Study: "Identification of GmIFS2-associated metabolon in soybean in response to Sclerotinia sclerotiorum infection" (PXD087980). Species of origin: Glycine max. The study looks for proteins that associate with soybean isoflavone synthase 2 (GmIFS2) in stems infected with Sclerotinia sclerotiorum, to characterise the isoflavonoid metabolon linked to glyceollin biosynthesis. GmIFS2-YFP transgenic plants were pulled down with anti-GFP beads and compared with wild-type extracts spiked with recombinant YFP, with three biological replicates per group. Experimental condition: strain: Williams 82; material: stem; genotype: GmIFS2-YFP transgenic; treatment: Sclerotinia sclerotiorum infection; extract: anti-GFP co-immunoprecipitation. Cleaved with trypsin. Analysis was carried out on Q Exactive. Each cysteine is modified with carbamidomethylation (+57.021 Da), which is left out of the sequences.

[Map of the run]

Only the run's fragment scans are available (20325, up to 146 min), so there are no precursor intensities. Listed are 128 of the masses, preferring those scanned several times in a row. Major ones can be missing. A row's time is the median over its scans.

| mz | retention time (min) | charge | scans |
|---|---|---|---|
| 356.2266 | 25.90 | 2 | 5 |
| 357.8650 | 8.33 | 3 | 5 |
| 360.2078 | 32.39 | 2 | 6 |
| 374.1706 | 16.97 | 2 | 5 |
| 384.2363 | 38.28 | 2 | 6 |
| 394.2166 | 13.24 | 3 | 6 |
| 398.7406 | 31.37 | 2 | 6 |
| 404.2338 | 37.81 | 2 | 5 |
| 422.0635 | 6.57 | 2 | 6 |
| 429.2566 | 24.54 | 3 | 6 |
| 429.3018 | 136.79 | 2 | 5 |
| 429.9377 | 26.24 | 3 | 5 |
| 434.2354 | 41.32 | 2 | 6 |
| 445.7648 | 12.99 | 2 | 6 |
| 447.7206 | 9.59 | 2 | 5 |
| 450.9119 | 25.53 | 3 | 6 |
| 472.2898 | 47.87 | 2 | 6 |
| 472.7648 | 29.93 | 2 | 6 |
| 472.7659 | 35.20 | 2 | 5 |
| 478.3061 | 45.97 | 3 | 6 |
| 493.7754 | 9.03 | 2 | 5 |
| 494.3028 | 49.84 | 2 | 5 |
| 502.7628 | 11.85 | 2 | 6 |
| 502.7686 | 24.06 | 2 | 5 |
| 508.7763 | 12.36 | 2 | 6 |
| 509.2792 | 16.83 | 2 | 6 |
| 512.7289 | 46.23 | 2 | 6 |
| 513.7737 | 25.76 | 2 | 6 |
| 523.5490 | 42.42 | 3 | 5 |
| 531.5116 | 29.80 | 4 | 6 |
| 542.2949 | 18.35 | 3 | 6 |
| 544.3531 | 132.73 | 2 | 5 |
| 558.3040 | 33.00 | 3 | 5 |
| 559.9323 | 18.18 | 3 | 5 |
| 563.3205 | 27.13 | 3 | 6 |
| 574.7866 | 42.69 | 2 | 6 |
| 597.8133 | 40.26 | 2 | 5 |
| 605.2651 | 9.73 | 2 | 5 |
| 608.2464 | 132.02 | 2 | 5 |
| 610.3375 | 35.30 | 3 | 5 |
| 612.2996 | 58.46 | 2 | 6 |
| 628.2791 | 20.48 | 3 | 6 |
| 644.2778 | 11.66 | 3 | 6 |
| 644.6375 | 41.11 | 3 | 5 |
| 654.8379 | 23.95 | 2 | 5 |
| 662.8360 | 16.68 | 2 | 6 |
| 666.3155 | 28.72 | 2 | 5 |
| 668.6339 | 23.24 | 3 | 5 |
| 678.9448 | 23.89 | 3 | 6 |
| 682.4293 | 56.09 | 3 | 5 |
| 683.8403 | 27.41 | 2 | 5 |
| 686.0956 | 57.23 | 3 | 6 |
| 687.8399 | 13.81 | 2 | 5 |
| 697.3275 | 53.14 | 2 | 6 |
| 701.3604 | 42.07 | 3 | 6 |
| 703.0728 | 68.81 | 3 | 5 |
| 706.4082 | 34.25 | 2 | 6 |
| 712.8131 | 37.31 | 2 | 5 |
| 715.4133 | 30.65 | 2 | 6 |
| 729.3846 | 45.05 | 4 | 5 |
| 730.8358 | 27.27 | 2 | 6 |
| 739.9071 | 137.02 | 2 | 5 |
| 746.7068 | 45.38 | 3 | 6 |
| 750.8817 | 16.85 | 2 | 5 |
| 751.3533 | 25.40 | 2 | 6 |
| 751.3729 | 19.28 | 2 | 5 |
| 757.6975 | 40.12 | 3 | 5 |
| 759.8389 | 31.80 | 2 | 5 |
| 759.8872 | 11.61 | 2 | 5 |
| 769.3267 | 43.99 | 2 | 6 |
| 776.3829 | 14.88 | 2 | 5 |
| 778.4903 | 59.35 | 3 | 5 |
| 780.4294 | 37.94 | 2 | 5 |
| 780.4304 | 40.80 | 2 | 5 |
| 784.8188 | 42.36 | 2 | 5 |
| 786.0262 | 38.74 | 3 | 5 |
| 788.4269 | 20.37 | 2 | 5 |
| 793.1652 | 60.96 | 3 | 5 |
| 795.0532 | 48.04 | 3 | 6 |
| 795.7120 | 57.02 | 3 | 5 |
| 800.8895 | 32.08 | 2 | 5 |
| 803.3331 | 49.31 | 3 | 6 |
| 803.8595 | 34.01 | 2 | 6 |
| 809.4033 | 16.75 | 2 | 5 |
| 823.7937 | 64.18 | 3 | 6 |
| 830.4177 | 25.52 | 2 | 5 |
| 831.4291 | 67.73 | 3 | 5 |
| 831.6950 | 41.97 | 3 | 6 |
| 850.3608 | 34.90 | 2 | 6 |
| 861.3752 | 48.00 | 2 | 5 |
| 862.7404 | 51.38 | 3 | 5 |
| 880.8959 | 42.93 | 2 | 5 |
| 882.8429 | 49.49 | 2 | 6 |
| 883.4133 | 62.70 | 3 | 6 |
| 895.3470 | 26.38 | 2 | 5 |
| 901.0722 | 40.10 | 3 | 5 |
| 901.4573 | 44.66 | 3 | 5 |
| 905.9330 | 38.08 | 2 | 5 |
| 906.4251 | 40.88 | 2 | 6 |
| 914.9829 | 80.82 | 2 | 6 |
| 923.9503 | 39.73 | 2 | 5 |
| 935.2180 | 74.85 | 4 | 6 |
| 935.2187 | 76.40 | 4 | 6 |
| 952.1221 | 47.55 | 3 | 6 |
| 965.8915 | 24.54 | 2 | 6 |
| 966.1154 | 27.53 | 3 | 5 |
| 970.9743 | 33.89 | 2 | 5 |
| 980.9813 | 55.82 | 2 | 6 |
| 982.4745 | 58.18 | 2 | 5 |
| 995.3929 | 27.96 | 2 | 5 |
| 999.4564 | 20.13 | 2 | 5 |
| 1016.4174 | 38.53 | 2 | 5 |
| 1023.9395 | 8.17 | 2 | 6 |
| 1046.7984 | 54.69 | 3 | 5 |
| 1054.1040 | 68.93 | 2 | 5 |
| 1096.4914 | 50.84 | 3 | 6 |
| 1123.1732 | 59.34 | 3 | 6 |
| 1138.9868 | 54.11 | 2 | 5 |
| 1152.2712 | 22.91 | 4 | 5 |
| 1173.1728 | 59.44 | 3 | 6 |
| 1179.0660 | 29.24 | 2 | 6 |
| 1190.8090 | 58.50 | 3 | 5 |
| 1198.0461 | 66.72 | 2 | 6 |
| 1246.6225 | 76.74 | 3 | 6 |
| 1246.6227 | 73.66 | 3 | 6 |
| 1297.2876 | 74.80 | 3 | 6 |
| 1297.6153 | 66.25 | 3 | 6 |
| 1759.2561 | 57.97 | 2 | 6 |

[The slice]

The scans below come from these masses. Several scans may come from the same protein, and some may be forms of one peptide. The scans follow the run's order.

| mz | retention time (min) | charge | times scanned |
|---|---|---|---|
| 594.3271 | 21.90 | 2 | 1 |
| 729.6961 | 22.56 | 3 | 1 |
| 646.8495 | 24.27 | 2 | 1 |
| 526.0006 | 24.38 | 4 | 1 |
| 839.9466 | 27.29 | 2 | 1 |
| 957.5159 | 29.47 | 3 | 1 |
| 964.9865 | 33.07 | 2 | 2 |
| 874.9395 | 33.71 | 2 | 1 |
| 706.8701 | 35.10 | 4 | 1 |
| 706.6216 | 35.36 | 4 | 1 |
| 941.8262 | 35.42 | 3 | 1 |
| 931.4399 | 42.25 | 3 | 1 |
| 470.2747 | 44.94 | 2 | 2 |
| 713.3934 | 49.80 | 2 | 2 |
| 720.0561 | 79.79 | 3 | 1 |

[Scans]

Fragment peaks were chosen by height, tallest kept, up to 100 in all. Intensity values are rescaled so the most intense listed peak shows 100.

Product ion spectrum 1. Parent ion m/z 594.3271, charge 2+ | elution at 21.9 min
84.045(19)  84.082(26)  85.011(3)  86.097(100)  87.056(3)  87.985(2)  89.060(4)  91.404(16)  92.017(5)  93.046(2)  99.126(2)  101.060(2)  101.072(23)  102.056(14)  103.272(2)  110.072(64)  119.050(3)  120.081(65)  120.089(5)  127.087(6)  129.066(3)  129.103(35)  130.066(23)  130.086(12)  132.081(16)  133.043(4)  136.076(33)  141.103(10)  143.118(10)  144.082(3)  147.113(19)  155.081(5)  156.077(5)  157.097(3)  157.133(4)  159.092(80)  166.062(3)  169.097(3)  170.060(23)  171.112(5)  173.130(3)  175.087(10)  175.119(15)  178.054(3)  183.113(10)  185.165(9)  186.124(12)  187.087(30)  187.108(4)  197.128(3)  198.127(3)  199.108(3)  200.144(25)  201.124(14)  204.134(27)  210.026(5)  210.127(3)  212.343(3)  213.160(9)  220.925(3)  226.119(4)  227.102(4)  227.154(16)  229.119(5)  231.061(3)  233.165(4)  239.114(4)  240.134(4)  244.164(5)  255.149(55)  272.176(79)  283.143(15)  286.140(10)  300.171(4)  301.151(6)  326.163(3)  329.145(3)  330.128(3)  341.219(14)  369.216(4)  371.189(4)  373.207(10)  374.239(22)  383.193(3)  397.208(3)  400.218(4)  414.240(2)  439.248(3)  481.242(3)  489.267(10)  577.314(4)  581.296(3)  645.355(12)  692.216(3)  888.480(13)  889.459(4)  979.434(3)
Sequences that fit:
* WISGVGVDGIGK (99%)
Source protein: Ribulose bisphosphate carboxylase/oxygenase activase, chloroplastic (RCA11, D4N5G3)
Identified fragments: 84.082: imm. K-NH3 | 86.097: imm. L/I | 129.103: y1-H2O+ | 130.086: y1-NH3+ | 147.113: y1+ | 159.092: imm. W | 186.124: y2-H2O+ | 187.108: y2-NH3+ | 204.134: y2+ | 272.176: a2+ | 286.140: internal-DGI | 300.171: b2+ | 301.151: internal-SGVG | 329.145: internal-GVDG | 374.239: y4+ | 489.267: y5+ | 645.355: y7+ | 888.480: y10+

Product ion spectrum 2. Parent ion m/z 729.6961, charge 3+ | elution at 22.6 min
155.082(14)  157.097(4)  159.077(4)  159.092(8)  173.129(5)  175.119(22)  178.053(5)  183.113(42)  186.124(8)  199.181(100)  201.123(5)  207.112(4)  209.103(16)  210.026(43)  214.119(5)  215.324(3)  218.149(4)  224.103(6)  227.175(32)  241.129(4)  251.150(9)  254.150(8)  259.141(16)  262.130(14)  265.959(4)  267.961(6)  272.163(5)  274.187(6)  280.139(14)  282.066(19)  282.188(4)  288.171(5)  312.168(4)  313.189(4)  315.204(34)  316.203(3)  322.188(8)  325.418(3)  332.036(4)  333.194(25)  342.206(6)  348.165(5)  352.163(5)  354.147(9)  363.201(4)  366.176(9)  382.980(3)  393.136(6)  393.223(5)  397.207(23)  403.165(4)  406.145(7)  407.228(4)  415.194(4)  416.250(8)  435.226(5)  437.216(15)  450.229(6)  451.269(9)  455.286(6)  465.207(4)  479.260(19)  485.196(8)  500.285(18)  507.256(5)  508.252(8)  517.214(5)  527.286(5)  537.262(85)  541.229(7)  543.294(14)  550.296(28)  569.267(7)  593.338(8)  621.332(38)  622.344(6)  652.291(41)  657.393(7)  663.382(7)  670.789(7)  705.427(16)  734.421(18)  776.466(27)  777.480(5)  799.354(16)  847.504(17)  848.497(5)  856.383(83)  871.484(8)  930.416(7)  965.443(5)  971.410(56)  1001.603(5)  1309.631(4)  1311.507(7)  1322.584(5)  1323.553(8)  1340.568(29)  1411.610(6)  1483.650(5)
Sequences that fit:
* IIIDLHAAPGSQN(+0.98)GFDSSSTR (99%)
Source protein: Uncharacterized protein (LOC100779614, I1MAR5)
Identified fragments: 155.082: internal-PG | 175.119: y1+ | 199.181: a2+ | 209.103: internal-HA | 227.175: b2+ | 251.150: internal-LH | 259.141: y2-NH3+ | 280.139: internal-HAA | 322.188: internal-LHA | 363.201: y3+ | 366.176: internal-DLH | 393.223: internal-LHAA | 437.216: internal-DLHA | 450.229: y4+ | 455.286: b4+ | 479.260: internal-IDLH | 485.196: internal-PGSQN(+0.98) | 537.262: y5+ | 541.229: y10-H2O++ | 652.291: y6+ | 670.789: y13++ | 705.427: b6+ | 776.466: b7+ | 799.354: y7+ | 847.504: b8+ | 856.383: y8+ | 971.410: y9+ | 1323.553: y13-NH3+ | 1340.568: y13+ | 1411.610: y14+

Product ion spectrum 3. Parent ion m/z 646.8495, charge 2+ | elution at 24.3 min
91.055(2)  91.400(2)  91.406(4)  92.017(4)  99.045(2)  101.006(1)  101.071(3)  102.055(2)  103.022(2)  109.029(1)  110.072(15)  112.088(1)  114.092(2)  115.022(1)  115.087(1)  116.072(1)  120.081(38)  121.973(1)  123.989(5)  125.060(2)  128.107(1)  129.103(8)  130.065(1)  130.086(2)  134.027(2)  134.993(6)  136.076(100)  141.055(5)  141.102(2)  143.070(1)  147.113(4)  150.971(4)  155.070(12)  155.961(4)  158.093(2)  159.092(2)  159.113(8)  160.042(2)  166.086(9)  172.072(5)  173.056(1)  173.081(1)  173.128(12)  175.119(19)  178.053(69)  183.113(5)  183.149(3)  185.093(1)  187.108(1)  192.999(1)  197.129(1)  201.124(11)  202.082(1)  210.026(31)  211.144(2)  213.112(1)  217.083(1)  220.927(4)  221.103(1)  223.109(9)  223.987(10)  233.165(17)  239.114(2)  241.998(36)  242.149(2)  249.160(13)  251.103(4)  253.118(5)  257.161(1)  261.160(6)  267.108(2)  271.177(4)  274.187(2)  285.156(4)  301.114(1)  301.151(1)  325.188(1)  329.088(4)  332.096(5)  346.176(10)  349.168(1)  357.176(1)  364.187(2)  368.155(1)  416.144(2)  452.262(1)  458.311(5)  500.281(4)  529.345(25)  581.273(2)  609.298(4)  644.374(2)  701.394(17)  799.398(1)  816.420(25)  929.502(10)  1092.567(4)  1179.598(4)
Sequences that fit:
* ISYIDGDAGILR (99%)
Source protein: Citrate synthase (LOC100805556, K7MR36)
Identified fragments: 112.088: imm. R-NH3 | 136.076: imm. Y | 158.093: y1-NH3+ | 173.128: a2+ | 175.119: y1+ | 183.113: b2-H2O+ | 201.124: b2+ | 242.149: internal-AGI | 271.177: y2-NH3+ | 301.114: internal-GDAG | 346.176: b3-H2O+ | 357.176: internal-DAGI | 364.187: b3+ | 458.311: y4+ | 529.345: y5+ | 644.374: y6+ | 701.394: y7+ | 799.398: y8-NH3+ | 816.420: y8+ | 929.502: y9+ | 1092.567: y10+ | 1179.598: y11+

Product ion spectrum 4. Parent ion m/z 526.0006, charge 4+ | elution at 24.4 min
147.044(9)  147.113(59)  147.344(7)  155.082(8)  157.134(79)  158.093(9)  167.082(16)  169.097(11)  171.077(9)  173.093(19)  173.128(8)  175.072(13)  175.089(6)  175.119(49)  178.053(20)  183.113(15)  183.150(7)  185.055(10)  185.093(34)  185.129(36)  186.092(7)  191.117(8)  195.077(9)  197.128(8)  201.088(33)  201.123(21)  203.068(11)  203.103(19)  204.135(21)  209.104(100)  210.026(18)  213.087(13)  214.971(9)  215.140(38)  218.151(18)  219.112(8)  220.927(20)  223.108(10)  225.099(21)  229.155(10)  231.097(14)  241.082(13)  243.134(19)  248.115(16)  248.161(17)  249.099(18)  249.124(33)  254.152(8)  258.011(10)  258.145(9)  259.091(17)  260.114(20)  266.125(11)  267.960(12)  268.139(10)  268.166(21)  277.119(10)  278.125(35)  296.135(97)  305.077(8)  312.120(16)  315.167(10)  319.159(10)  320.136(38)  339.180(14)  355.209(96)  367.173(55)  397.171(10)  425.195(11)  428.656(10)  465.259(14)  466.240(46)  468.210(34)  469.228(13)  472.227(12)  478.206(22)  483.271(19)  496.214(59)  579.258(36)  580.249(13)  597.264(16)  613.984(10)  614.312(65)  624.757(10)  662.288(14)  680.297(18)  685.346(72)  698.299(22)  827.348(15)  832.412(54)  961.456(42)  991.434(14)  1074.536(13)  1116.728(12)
Sequences that fit:
* ASHAETTEEAIEFAMQHAK (99%)
Source protein: Pyruvate kinase (GLYMA_20G024800, A0A0R4J631)
Identified fragments: 147.113: y1+ | 157.134: internal-AI-CO | 173.093: internal-AE-CO | 185.093: internal-TT-H2O | 185.129: internal-AI | 191.117: internal-FA-CO | 201.088: internal-AE | 201.123: y2-NH3+ | 203.103: internal-TT | 209.104: internal-HA | 213.087: internal-ET-H2O | 215.140: internal-IE-CO | 218.151: y2+ | 219.112: internal-FA | 225.099: internal-SH | 231.097: internal-ET | 241.082: internal-EE-H2O | 243.134: internal-IE | 249.124: internal-EF-CO | 259.091: internal-EE | 266.125: internal-QH | 268.139: a3+ | 277.119: internal-EF | 278.125: b3-H2O+ | 296.135: b3+ | 339.180: a4+ | 355.209: y3+ | 367.173: b4+ | 465.259: y4-H2O+ | 466.240: y4-NH3+ | 472.227: y8-H2O++ | 478.206: b5-H2O+ | 483.271: y4+ | 496.214: b5+ | 579.258: b6-H2O+ | 597.264: b6+ | 614.312: y5+ | 680.297: b7-H2O+ | 685.346: y6+ | 698.299: b7+ | 827.348: b8+ | 832.412: y7+ | 961.456: y8+ | 1074.536: y9+

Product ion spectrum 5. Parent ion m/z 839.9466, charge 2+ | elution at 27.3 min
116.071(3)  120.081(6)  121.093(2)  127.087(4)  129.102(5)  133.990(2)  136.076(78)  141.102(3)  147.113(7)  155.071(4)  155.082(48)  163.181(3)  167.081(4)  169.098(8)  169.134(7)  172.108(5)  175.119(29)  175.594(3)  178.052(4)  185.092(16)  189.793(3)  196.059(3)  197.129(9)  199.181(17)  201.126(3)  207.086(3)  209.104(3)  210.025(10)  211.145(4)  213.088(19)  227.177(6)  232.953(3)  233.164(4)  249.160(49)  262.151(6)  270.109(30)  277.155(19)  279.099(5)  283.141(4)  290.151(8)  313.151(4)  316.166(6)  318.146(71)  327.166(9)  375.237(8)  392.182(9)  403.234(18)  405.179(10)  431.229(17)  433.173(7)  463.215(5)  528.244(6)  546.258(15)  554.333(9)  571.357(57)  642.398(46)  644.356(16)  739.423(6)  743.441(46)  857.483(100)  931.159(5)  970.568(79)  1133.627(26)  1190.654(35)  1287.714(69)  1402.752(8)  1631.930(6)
Sequences that fit:
* LYDPGYLNTAPVISR (99%)
Source protein: Citrate synthase (LOC100805556, K7MR36)
Identified fragments: 127.087: internal-PG-CO | 136.076: imm. Y | 141.102: internal-AP-CO | 155.082: internal-PG | 169.098: internal-AP | 169.134: internal-PV-CO | 175.119: y1+ | 185.092: internal-DP-CO | 197.129: internal-PV | 213.088: internal-DP | 249.160: a2+ | 262.151: y2+ | 270.109: internal-DPG | 277.155: b2+ | 279.099: internal-YD | 318.146: internal-PGY | 375.237: y3+ | 392.182: b3+ | 431.229: internal-PGYL | 433.173: internal-YDPG | 528.244: b5-H2O+ | 546.258: b5+ | 554.333: y5-NH3+ | 571.357: y5+ | 642.398: y6+ | 644.356: y12++ | 743.441: y7+ | 857.483: y8+ | 970.568: y9+ | 1133.627: y10+ | 1190.654: y11+ | 1287.714: y12+

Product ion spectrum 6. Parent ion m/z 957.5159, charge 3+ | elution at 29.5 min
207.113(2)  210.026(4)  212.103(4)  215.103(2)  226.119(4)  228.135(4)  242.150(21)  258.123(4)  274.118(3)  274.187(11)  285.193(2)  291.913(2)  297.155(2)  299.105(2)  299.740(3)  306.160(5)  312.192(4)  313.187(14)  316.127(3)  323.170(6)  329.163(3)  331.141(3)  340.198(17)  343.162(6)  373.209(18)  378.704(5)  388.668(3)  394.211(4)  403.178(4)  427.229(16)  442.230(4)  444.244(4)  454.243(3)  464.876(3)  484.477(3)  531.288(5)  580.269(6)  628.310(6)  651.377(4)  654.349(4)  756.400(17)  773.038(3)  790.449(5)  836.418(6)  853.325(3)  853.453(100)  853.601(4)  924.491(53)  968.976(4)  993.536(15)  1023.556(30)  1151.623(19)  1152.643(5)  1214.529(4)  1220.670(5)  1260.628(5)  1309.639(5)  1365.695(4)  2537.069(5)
Sequences that fit:
* AAVAWEPNKPLTVQDVQVAPPQAGEVR (90%)
Source protein: S-(hydroxymethyl)glutathione dehydrogenase (LOC100499743, I1JP95)
Identified fragments: 212.103: internal-PN | 215.103: internal-DV | 226.119: internal-PQ | 228.135: internal-VQ | 242.150: b3+ | 258.123: internal-AW | 274.187: y2+ | 285.193: a4+ | 297.155: internal-PQA | 312.192: internal-PLT | 313.187: b4+ | 316.127: internal-WE | 323.170: internal-PPQ | 340.198: internal-PNK | 343.162: internal-VQD | 378.704: y7++ | 394.211: internal-APPQ | 427.229: y8++ | 442.230: internal-VQDV | 531.288: y5+ | 580.269: internal-PPQAGE | 628.310: b6+ | 654.349: internal-PLTVQD | 756.400: y7+ | 836.418: y8-NH3+ | 853.453: y8+ | 924.491: y9+ | 1023.556: y10+ | 1151.623: y11+

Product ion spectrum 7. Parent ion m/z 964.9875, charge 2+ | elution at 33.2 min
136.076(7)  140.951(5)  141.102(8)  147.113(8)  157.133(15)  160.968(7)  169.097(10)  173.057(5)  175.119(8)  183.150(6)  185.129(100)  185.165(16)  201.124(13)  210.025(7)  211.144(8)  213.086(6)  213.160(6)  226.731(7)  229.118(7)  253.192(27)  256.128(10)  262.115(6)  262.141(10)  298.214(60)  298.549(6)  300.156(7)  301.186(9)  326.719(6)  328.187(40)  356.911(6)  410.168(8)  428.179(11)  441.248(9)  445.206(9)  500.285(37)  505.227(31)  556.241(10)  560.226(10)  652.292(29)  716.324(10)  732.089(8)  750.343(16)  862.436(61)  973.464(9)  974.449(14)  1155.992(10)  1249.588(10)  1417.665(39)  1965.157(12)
Sequences that fit:
* LAIVDPASGDQPLFNEDK (99%)
Source protein: Asparagine synthetase [glutamine-hydrolyzing] (LOC100797022, I1JHE4)
Identified fragments: 141.102: internal-PA-CO | 147.113: y1+ | 157.133: a2+ | 169.097: internal-PA | 173.057: internal-GD | 183.150: internal-PL-CO | 185.129: b2+ | 185.165: internal-IV-CO | 211.144: internal-PL | 213.086: internal-DP | 213.160: internal-IV | 256.128: internal-PAS | 262.141: y2+ | 298.214: b3+ | 328.187: internal-IVD | 428.179: internal-PASGD | 505.227: y4+ | 556.241: internal-PASGDQ | 652.292: y5+ | 716.324: internal-PLFNED | 862.436: y7+ | 973.464: y8-NH3+ | 1249.588: y11+ | 1417.665: y13+

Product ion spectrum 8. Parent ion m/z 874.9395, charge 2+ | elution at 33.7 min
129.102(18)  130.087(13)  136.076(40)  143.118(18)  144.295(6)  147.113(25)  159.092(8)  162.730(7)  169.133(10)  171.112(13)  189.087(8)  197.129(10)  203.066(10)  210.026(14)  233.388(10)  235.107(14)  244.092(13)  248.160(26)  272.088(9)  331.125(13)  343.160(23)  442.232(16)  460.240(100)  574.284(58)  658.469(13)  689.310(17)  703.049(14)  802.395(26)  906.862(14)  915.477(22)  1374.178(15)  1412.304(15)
Sequences that fit:
* GLFSSDQVLLDNPDTK (99%)
Source protein: Peroxidase (sEPb2, Q9ZRG5)
Identified fragments: 129.102: y1-H2O+ | 130.087: y1-NH3+ | 143.118: a2+ | 147.113: y1+ | 171.112: b2+ | 203.066: internal-SD | 235.107: internal-FS | 244.092: internal-DQ | 248.160: y2+ | 331.125: internal-SDQ | 343.160: internal-DQV | 442.232: y4-H2O+ | 460.240: y4+ | 574.284: y5+ | 689.310: y6+ | 802.395: y7+ | 915.477: y8+

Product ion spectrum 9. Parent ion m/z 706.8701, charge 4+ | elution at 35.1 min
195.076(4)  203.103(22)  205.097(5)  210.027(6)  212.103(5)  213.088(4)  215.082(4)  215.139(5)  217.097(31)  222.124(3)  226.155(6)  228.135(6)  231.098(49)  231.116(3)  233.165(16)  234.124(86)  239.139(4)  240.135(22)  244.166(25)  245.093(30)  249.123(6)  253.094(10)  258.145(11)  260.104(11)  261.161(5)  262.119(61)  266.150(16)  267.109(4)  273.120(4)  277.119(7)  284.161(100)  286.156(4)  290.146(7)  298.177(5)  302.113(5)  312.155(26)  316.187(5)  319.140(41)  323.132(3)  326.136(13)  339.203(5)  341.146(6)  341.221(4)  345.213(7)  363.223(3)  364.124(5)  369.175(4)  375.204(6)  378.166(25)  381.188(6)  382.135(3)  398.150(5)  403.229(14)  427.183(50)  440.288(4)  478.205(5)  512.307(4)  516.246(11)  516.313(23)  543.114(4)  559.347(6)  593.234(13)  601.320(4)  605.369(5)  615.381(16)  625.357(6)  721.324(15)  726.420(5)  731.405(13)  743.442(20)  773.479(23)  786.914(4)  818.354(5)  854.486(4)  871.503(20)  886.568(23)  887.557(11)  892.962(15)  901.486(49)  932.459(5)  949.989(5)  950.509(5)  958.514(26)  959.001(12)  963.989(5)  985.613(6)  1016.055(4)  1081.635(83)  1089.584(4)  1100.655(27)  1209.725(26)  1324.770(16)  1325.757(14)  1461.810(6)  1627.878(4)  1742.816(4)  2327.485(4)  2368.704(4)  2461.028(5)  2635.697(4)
Sequences that fit:
* NFGVTEFINPNEHDKPIQQVIIDR picked at isotope +1 (99%)
Source protein: S-(hydroxymethyl)glutathione dehydrogenase (LOC100499743, I1JP95)
Identified fragments: 203.103: internal-TE-CO | 205.097: internal-FG | 212.103: internal-NP | 213.088: internal-TE-H2O | 226.155: internal-KP | 228.135: internal-IN | 231.098: internal-TE | 233.165: internal-FI-CO | 234.124: a2+ | 240.135: internal-GVT-H2O | 245.093: b2-NH3+ | 249.123: internal-EF-CO | 253.094: internal-HD | 258.145: internal-GVT | 261.161: internal-FI | 262.119: b2+ | 267.109: internal-EH | 273.120: y2-NH3+ | 277.119: internal-EF | 290.146: y2+ | 302.113: b3-NH3+ | 319.140: b3+ | 323.132: internal-PNE-H2O | 339.203: internal-PIQ | 341.146: internal-PNE | 341.221: internal-QVI | 363.223: y6-H2O++ | 364.124: internal-EHD-H2O | 375.204: internal-FIN | 378.166: internal-TEF | 381.188: internal-HDK | 382.135: internal-EHD | 403.229: y3+ | 478.205: internal-PNEH | 516.313: y4+ | 593.234: internal-PNEHD | 601.320: y15+++ | 605.369: y10++ | 615.381: y5+ | 721.324: internal-PNEHDK | 726.420: y6-NH3+ | 731.405: y12++ | 743.442: y6+ | 786.914: y13-H2O++ | 854.486: y7-NH3+ | 871.503: y7+ | 892.962: y15-NH3++ | 901.486: y15++ | 949.989: y16-NH3++ | 958.514: y16++ | 1081.635: y9+ | 1209.725: y10+ | 1324.770: y11+ | 1461.810: y12+ | 1742.816: b15+

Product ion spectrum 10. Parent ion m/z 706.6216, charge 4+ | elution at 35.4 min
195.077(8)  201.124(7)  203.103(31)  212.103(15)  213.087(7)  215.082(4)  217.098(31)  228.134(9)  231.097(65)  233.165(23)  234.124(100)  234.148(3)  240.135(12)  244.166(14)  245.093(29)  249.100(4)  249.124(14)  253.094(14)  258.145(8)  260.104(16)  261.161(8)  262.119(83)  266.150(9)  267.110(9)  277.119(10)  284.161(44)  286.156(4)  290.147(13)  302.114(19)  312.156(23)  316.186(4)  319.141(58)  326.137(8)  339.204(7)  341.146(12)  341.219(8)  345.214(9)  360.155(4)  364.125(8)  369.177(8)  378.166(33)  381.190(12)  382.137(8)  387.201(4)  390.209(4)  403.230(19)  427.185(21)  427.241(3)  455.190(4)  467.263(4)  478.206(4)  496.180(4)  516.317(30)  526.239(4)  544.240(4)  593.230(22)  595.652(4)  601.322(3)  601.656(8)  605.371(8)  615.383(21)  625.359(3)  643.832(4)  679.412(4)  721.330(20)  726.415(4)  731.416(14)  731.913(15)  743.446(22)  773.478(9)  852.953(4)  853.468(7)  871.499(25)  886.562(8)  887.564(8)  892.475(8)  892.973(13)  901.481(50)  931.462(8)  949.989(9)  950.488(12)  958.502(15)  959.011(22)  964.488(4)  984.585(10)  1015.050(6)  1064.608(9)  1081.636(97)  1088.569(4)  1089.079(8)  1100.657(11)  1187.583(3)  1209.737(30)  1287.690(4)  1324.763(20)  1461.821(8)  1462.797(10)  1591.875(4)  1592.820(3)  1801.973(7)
Sequences that fit:
* NFGVTEFINPNEHDKPIQQVIIDR (99%)
Source protein: S-(hydroxymethyl)glutathione dehydrogenase (LOC100499743, I1JP95)
Identified fragments: 201.124: internal-VT | 203.103: internal-TE-CO | 212.103: internal-NP | 213.087: internal-TE-H2O | 228.134: internal-IN | 231.097: internal-TE | 233.165: internal-FI-CO | 234.124: a2+ | 240.135: internal-GVT-H2O | 245.093: b2-NH3+ | 249.100: internal-EH-H2O | 249.124: internal-EF-CO | 253.094: internal-HD | 258.145: internal-GVT | 261.161: internal-FI | 262.119: b2+ | 267.110: internal-EH | 277.119: internal-EF | 290.147: y2+ | 302.114: b3-NH3+ | 319.141: b3+ | 339.204: internal-PIQ | 341.146: internal-PNE | 341.219: internal-QVI | 360.155: internal-TEF-H2O | 364.125: internal-EHD-H2O | 378.166: internal-TEF | 381.190: internal-HDK | 382.137: internal-EHD | 403.230: y3+ | 455.190: internal-NPNE | 467.263: internal-PIQQ | 478.206: internal-PNEH | 496.180: internal-NEHD | 516.317: y4+ | 593.230: internal-PNEHD | 601.322: y15+++ | 605.371: y10++ | 615.383: y5+ | 679.412: internal-PIQQVI | 721.330: internal-PNEHDK | 726.415: y6-NH3+ | 731.416: y12++ | 731.913: y12++ M+1 | 743.446: y6+ | 852.953: y14++ | 871.499: y7+ | 892.475: y15-H2O++ | 892.973: y15-NH3++ | 901.481: y15++ | 949.989: y16-NH3++ | 950.488: y16-NH3++ M+1 | 958.502: y16++ | 959.011: y16++ M+1 | 984.585: y8+ | 1015.050: y17++ | 1064.608: y9-NH3+ | 1081.636: y9+ | 1088.569: y18++ | 1089.079: y18++ M+1 | 1209.737: y10+ | 1324.763: y11+ | 1461.821: y12+ | 1801.973: y15+

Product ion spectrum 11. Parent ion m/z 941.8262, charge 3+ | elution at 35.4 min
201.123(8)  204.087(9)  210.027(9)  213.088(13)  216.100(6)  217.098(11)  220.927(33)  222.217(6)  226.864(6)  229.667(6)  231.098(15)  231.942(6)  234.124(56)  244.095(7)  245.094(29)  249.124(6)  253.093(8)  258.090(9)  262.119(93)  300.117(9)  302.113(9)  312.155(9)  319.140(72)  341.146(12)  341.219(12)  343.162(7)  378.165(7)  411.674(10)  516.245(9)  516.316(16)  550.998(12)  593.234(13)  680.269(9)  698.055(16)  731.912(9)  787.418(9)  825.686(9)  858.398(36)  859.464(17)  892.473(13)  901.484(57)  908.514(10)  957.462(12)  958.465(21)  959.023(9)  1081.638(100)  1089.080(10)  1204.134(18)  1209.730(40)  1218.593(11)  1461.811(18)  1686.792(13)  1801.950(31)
Same neutral mass as scan 10, at another charge and at about the same time. Recurring here: scan 10's b2+, b3+, y4+, y9+, y10+, y12+, y15+ and y15++.
Sequences that fit:
* NFGVTEFINPNEHDKPIQQVIIDR (90%)
Source protein: S-(hydroxymethyl)glutathione dehydrogenase (LOC100499743, I1JP95)
Identified fragments: 201.123: internal-VT | 213.088: internal-TE-H2O | 231.098: internal-TE | 234.124: a2+ | 245.094: b2-NH3+ | 253.093: internal-HD | 262.119: b2+ | 302.113: b3-NH3+ | 319.140: b3+ | 341.146: internal-PNE | 341.219: internal-QVI | 378.165: internal-TEF | 516.316: y4+ | 593.234: internal-PNEHD | 787.418: y13-NH3++ | 892.473: y15-H2O++ | 901.484: y15++ | 1081.638: y9+ | 1209.730: y10+ | 1461.811: y12+ | 1801.950: y15+

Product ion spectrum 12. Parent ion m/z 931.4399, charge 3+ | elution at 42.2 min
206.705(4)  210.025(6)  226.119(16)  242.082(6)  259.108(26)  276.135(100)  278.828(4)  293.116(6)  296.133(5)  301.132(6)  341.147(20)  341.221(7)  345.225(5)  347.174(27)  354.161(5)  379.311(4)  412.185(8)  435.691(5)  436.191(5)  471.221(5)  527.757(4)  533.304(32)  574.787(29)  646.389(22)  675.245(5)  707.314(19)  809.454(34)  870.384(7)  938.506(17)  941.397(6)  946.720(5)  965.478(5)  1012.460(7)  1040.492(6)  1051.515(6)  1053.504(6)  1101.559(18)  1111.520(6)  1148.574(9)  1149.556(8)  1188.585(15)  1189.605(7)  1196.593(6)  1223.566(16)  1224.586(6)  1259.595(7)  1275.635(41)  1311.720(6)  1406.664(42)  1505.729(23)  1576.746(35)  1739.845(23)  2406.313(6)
Sequences that fit:
* FQAPQDAGTHYAVMSSYEYLSTGLR (99%)
Source protein: Ribulose bisphosphate carboxylase/oxygenase activase, chloroplastic (RCA11, D4N5G3)
Identified fragments: 226.119: internal-PQ | 259.108: b2-NH3+ | 276.135: b2+ | 293.116: internal-YE | 296.133: internal-GTH | 301.132: internal-HY | 341.147: internal-PQD | 345.225: y3+ | 347.174: b3+ | 412.185: internal-APQD | 533.304: y5+ | 646.389: y6+ | 809.454: y7+ | 938.506: y8+ | 1053.504: y19++ | 1101.559: y9+ | 1188.585: y10+ | 1223.566: y22++ | 1275.635: y11+ | 1406.664: y12+ | 1505.729: y13+ | 1576.746: y14+ | 1739.845: y15+

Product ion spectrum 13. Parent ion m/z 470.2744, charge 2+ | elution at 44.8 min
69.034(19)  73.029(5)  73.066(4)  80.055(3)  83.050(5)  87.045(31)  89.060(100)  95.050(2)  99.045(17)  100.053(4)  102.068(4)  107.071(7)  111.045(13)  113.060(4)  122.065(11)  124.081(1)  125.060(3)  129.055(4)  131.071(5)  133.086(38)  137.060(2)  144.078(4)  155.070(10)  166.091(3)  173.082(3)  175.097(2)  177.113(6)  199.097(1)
Sequences that fit: unidentified

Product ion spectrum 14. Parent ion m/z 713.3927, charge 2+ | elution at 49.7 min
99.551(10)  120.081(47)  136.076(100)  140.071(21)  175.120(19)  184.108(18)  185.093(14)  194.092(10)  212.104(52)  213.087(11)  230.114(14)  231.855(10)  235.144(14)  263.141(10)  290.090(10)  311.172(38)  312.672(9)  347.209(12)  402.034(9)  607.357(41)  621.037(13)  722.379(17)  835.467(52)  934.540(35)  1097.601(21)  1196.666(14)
Sequences that fit:
* QTVYVIDFLTAR (99%)
Source protein: Uncharacterized protein (LOC100779614, I1MAR5)
Identified fragments: 120.081: imm. F | 136.076: imm. Y | 175.120: y1+ | 212.104: b2-H2O+ | 213.087: b2-NH3+ | 230.114: b2+ | 235.144: internal-VY-CO | 263.141: internal-VY | 311.172: b3-H2O+ | 347.209: y3+ | 607.357: y5+ | 722.379: y6+ | 835.467: y7+ | 934.540: y8+ | 1097.601: y9+ | 1196.666: y10+

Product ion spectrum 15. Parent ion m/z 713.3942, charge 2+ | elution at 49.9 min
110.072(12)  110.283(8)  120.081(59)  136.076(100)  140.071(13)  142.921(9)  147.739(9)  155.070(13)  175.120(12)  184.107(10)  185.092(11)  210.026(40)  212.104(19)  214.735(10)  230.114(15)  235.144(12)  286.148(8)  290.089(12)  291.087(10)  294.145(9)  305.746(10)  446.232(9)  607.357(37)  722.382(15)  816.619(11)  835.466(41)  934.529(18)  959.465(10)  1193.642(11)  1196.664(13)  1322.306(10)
Same precursor as scan 14 and at about the same time. Shared peaks include that scan's b2+, y1+, y5+, y6+, y7+, y8+ and y10+.
Sequences that fit:
* QTVYVIDFLTAR (99%)
Source protein: Uncharacterized protein (LOC100779614, I1MAR5)
Identified fragments: 120.081: imm. F | 136.076: imm. Y | 175.120: y1+ | 212.104: b2-H2O+ | 230.114: b2+ | 607.357: y5+ | 722.382: y6+ | 835.466: y7+ | 934.529: y8+ | 1196.664: y10+

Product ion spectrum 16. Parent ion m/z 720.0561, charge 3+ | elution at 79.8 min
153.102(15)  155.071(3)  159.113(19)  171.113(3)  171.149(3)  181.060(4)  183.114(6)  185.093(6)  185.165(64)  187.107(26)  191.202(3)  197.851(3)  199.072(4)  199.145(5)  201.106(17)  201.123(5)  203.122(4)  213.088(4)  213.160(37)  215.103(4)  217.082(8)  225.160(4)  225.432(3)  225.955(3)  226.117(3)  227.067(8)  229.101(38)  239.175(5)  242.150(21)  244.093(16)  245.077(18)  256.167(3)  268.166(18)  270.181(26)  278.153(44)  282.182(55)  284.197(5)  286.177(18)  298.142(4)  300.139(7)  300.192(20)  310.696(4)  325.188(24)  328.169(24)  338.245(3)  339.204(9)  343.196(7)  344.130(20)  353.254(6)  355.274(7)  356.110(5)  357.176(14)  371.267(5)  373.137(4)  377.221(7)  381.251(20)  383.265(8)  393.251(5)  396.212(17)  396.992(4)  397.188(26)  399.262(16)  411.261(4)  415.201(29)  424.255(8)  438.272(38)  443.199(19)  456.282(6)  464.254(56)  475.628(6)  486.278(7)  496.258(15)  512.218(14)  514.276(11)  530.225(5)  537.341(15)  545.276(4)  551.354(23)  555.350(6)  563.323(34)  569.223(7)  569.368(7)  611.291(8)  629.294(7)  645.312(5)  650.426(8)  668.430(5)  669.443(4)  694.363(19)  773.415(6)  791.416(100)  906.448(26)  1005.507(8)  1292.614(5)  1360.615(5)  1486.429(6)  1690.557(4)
Sequences that fit:
* VLSVVGLLQDEVDPMVSVMK (98%)
Source protein: AAA+ ATPase domain-containing protein (LOC100798835, A0A0R4J302)
Identified fragments: 159.113: internal-SV-CO | 171.113: internal-GL | 171.149: internal-VV-CO | 183.114: internal-LS-H2O | 185.093: internal-DP-CO | 185.165: a2+ | 187.107: internal-SV | 199.145: internal-VV | 201.106: internal-PM-CO | 201.123: internal-LS | 213.088: internal-DP | 213.160: b2+ | 215.103: internal-VD | 217.082: internal-DE-CO | 227.067: internal-DE-H2O | 229.101: internal-PM | 242.150: internal-LQ | 244.093: internal-QD | 245.077: internal-DE | 256.167: internal-VVG | 268.166: internal-SVV-H2O | 270.181: internal-VGL | 278.153: y2+ | 282.182: b3-H2O+ | 284.197: internal-GLL | 286.177: internal-SVV | 300.192: b3+ | 328.169: internal-PMV | 343.196: internal-SVVG | 344.130: internal-DPM | 357.176: internal-LQD | 371.267: a4+ | 373.137: internal-QDE | 377.221: y3+ | 381.251: b4-H2O+ | 383.265: internal-VGLL | 396.212: y7++ | 399.262: b4+ | 415.201: internal-PMVS | 443.199: internal-VDPM | 464.254: y4+ | 537.341: b6-H2O+ | 555.350: b6+ | 563.323: y5+ | 645.312: internal-PMVSVM | 650.426: b7-H2O+ | 668.430: b7+ | 694.363: y6+ | 791.416: y7+ | 906.448: y8+ | 1005.507: y9+ | 1360.615: y12-NH3+

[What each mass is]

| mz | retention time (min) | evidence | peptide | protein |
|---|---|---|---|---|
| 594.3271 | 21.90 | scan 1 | WISGVGVDGIGK | RCA11 |
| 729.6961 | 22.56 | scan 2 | IIIDLHAAPGSQN(+0.98)GFDSSSTR | Uncharacterized protein (I1MAR5) |
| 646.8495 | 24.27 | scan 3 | ISYIDGDAGILR | Citrate synthase (K7MR36) |
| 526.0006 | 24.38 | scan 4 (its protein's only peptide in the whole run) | ASHAETTEEAIEFAMQHAK | Pyruvate kinase (A0A0R4J631) (rests on one peptide) |
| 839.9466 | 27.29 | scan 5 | LYDPGYLNTAPVISR | Citrate synthase (K7MR36) |
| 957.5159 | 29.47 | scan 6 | AAVAWEPNKPLTVQDVQVAPPQAGEVR | S-(hydroxymethyl)glutathione dehydrogenase (I1JP95) |
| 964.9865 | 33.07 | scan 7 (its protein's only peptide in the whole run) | LAIVDPASGDQPLFNEDK | Asparagine synthetase [glutamine-hydrolyzing] (I1JHE4) (rests on one peptide) |
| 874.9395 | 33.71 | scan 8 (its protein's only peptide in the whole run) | GLFSSDQVLLDNPDTK | sEPb2 (rests on one peptide) |
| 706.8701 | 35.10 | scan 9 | NFGVTEFINPNEHDKPIQQVIIDR picked at isotope +1 | S-(hydroxymethyl)glutathione dehydrogenase (I1JP95) |
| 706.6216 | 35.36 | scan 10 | NFGVTEFINPNEHDKPIQQVIIDR | S-(hydroxymethyl)glutathione dehydrogenase (I1JP95) |
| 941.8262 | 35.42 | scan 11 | NFGVTEFINPNEHDKPIQQVIIDR | S-(hydroxymethyl)glutathione dehydrogenase (I1JP95) |
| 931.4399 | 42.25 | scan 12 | FQAPQDAGTHYAVMSSYEYLSTGLR | RCA11 |
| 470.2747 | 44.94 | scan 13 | unassigned | - |
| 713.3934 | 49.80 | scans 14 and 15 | QTVYVIDFLTAR | Uncharacterized protein (I1MAR5) |
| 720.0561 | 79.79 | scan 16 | VLSVVGLLQDEVDPMVSVMK | AAA+ ATPase domain-containing protein (A0A0R4J302) |

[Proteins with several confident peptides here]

- Scans 1 and 12: 2 peptides of Ribulose bisphosphate carboxylase/oxygenase activase, chloroplastic (RCA11, D4N5G3). These scans cover residues 102-126 and 365-376 of its 443 residues.
- Scans 2, 14 and 15: 2 peptides of Uncharacterized protein (LOC100779614, I1MAR5). These scans cover residues 280-300 and 315-326 of its 507 residues.
- Scans 3 and 5: 2 peptides of Citrate synthase (LOC100805556, K7MR36). These scans cover residues 97-123 of its 514 residues.
- Scans 6, 9, 10 and 11: 2 peptides of S-(hydroxymethyl)glutathione dehydrogenase (LOC100499743, I1JP95). These scans cover residues 12-38 and 237-260 of its 379 residues.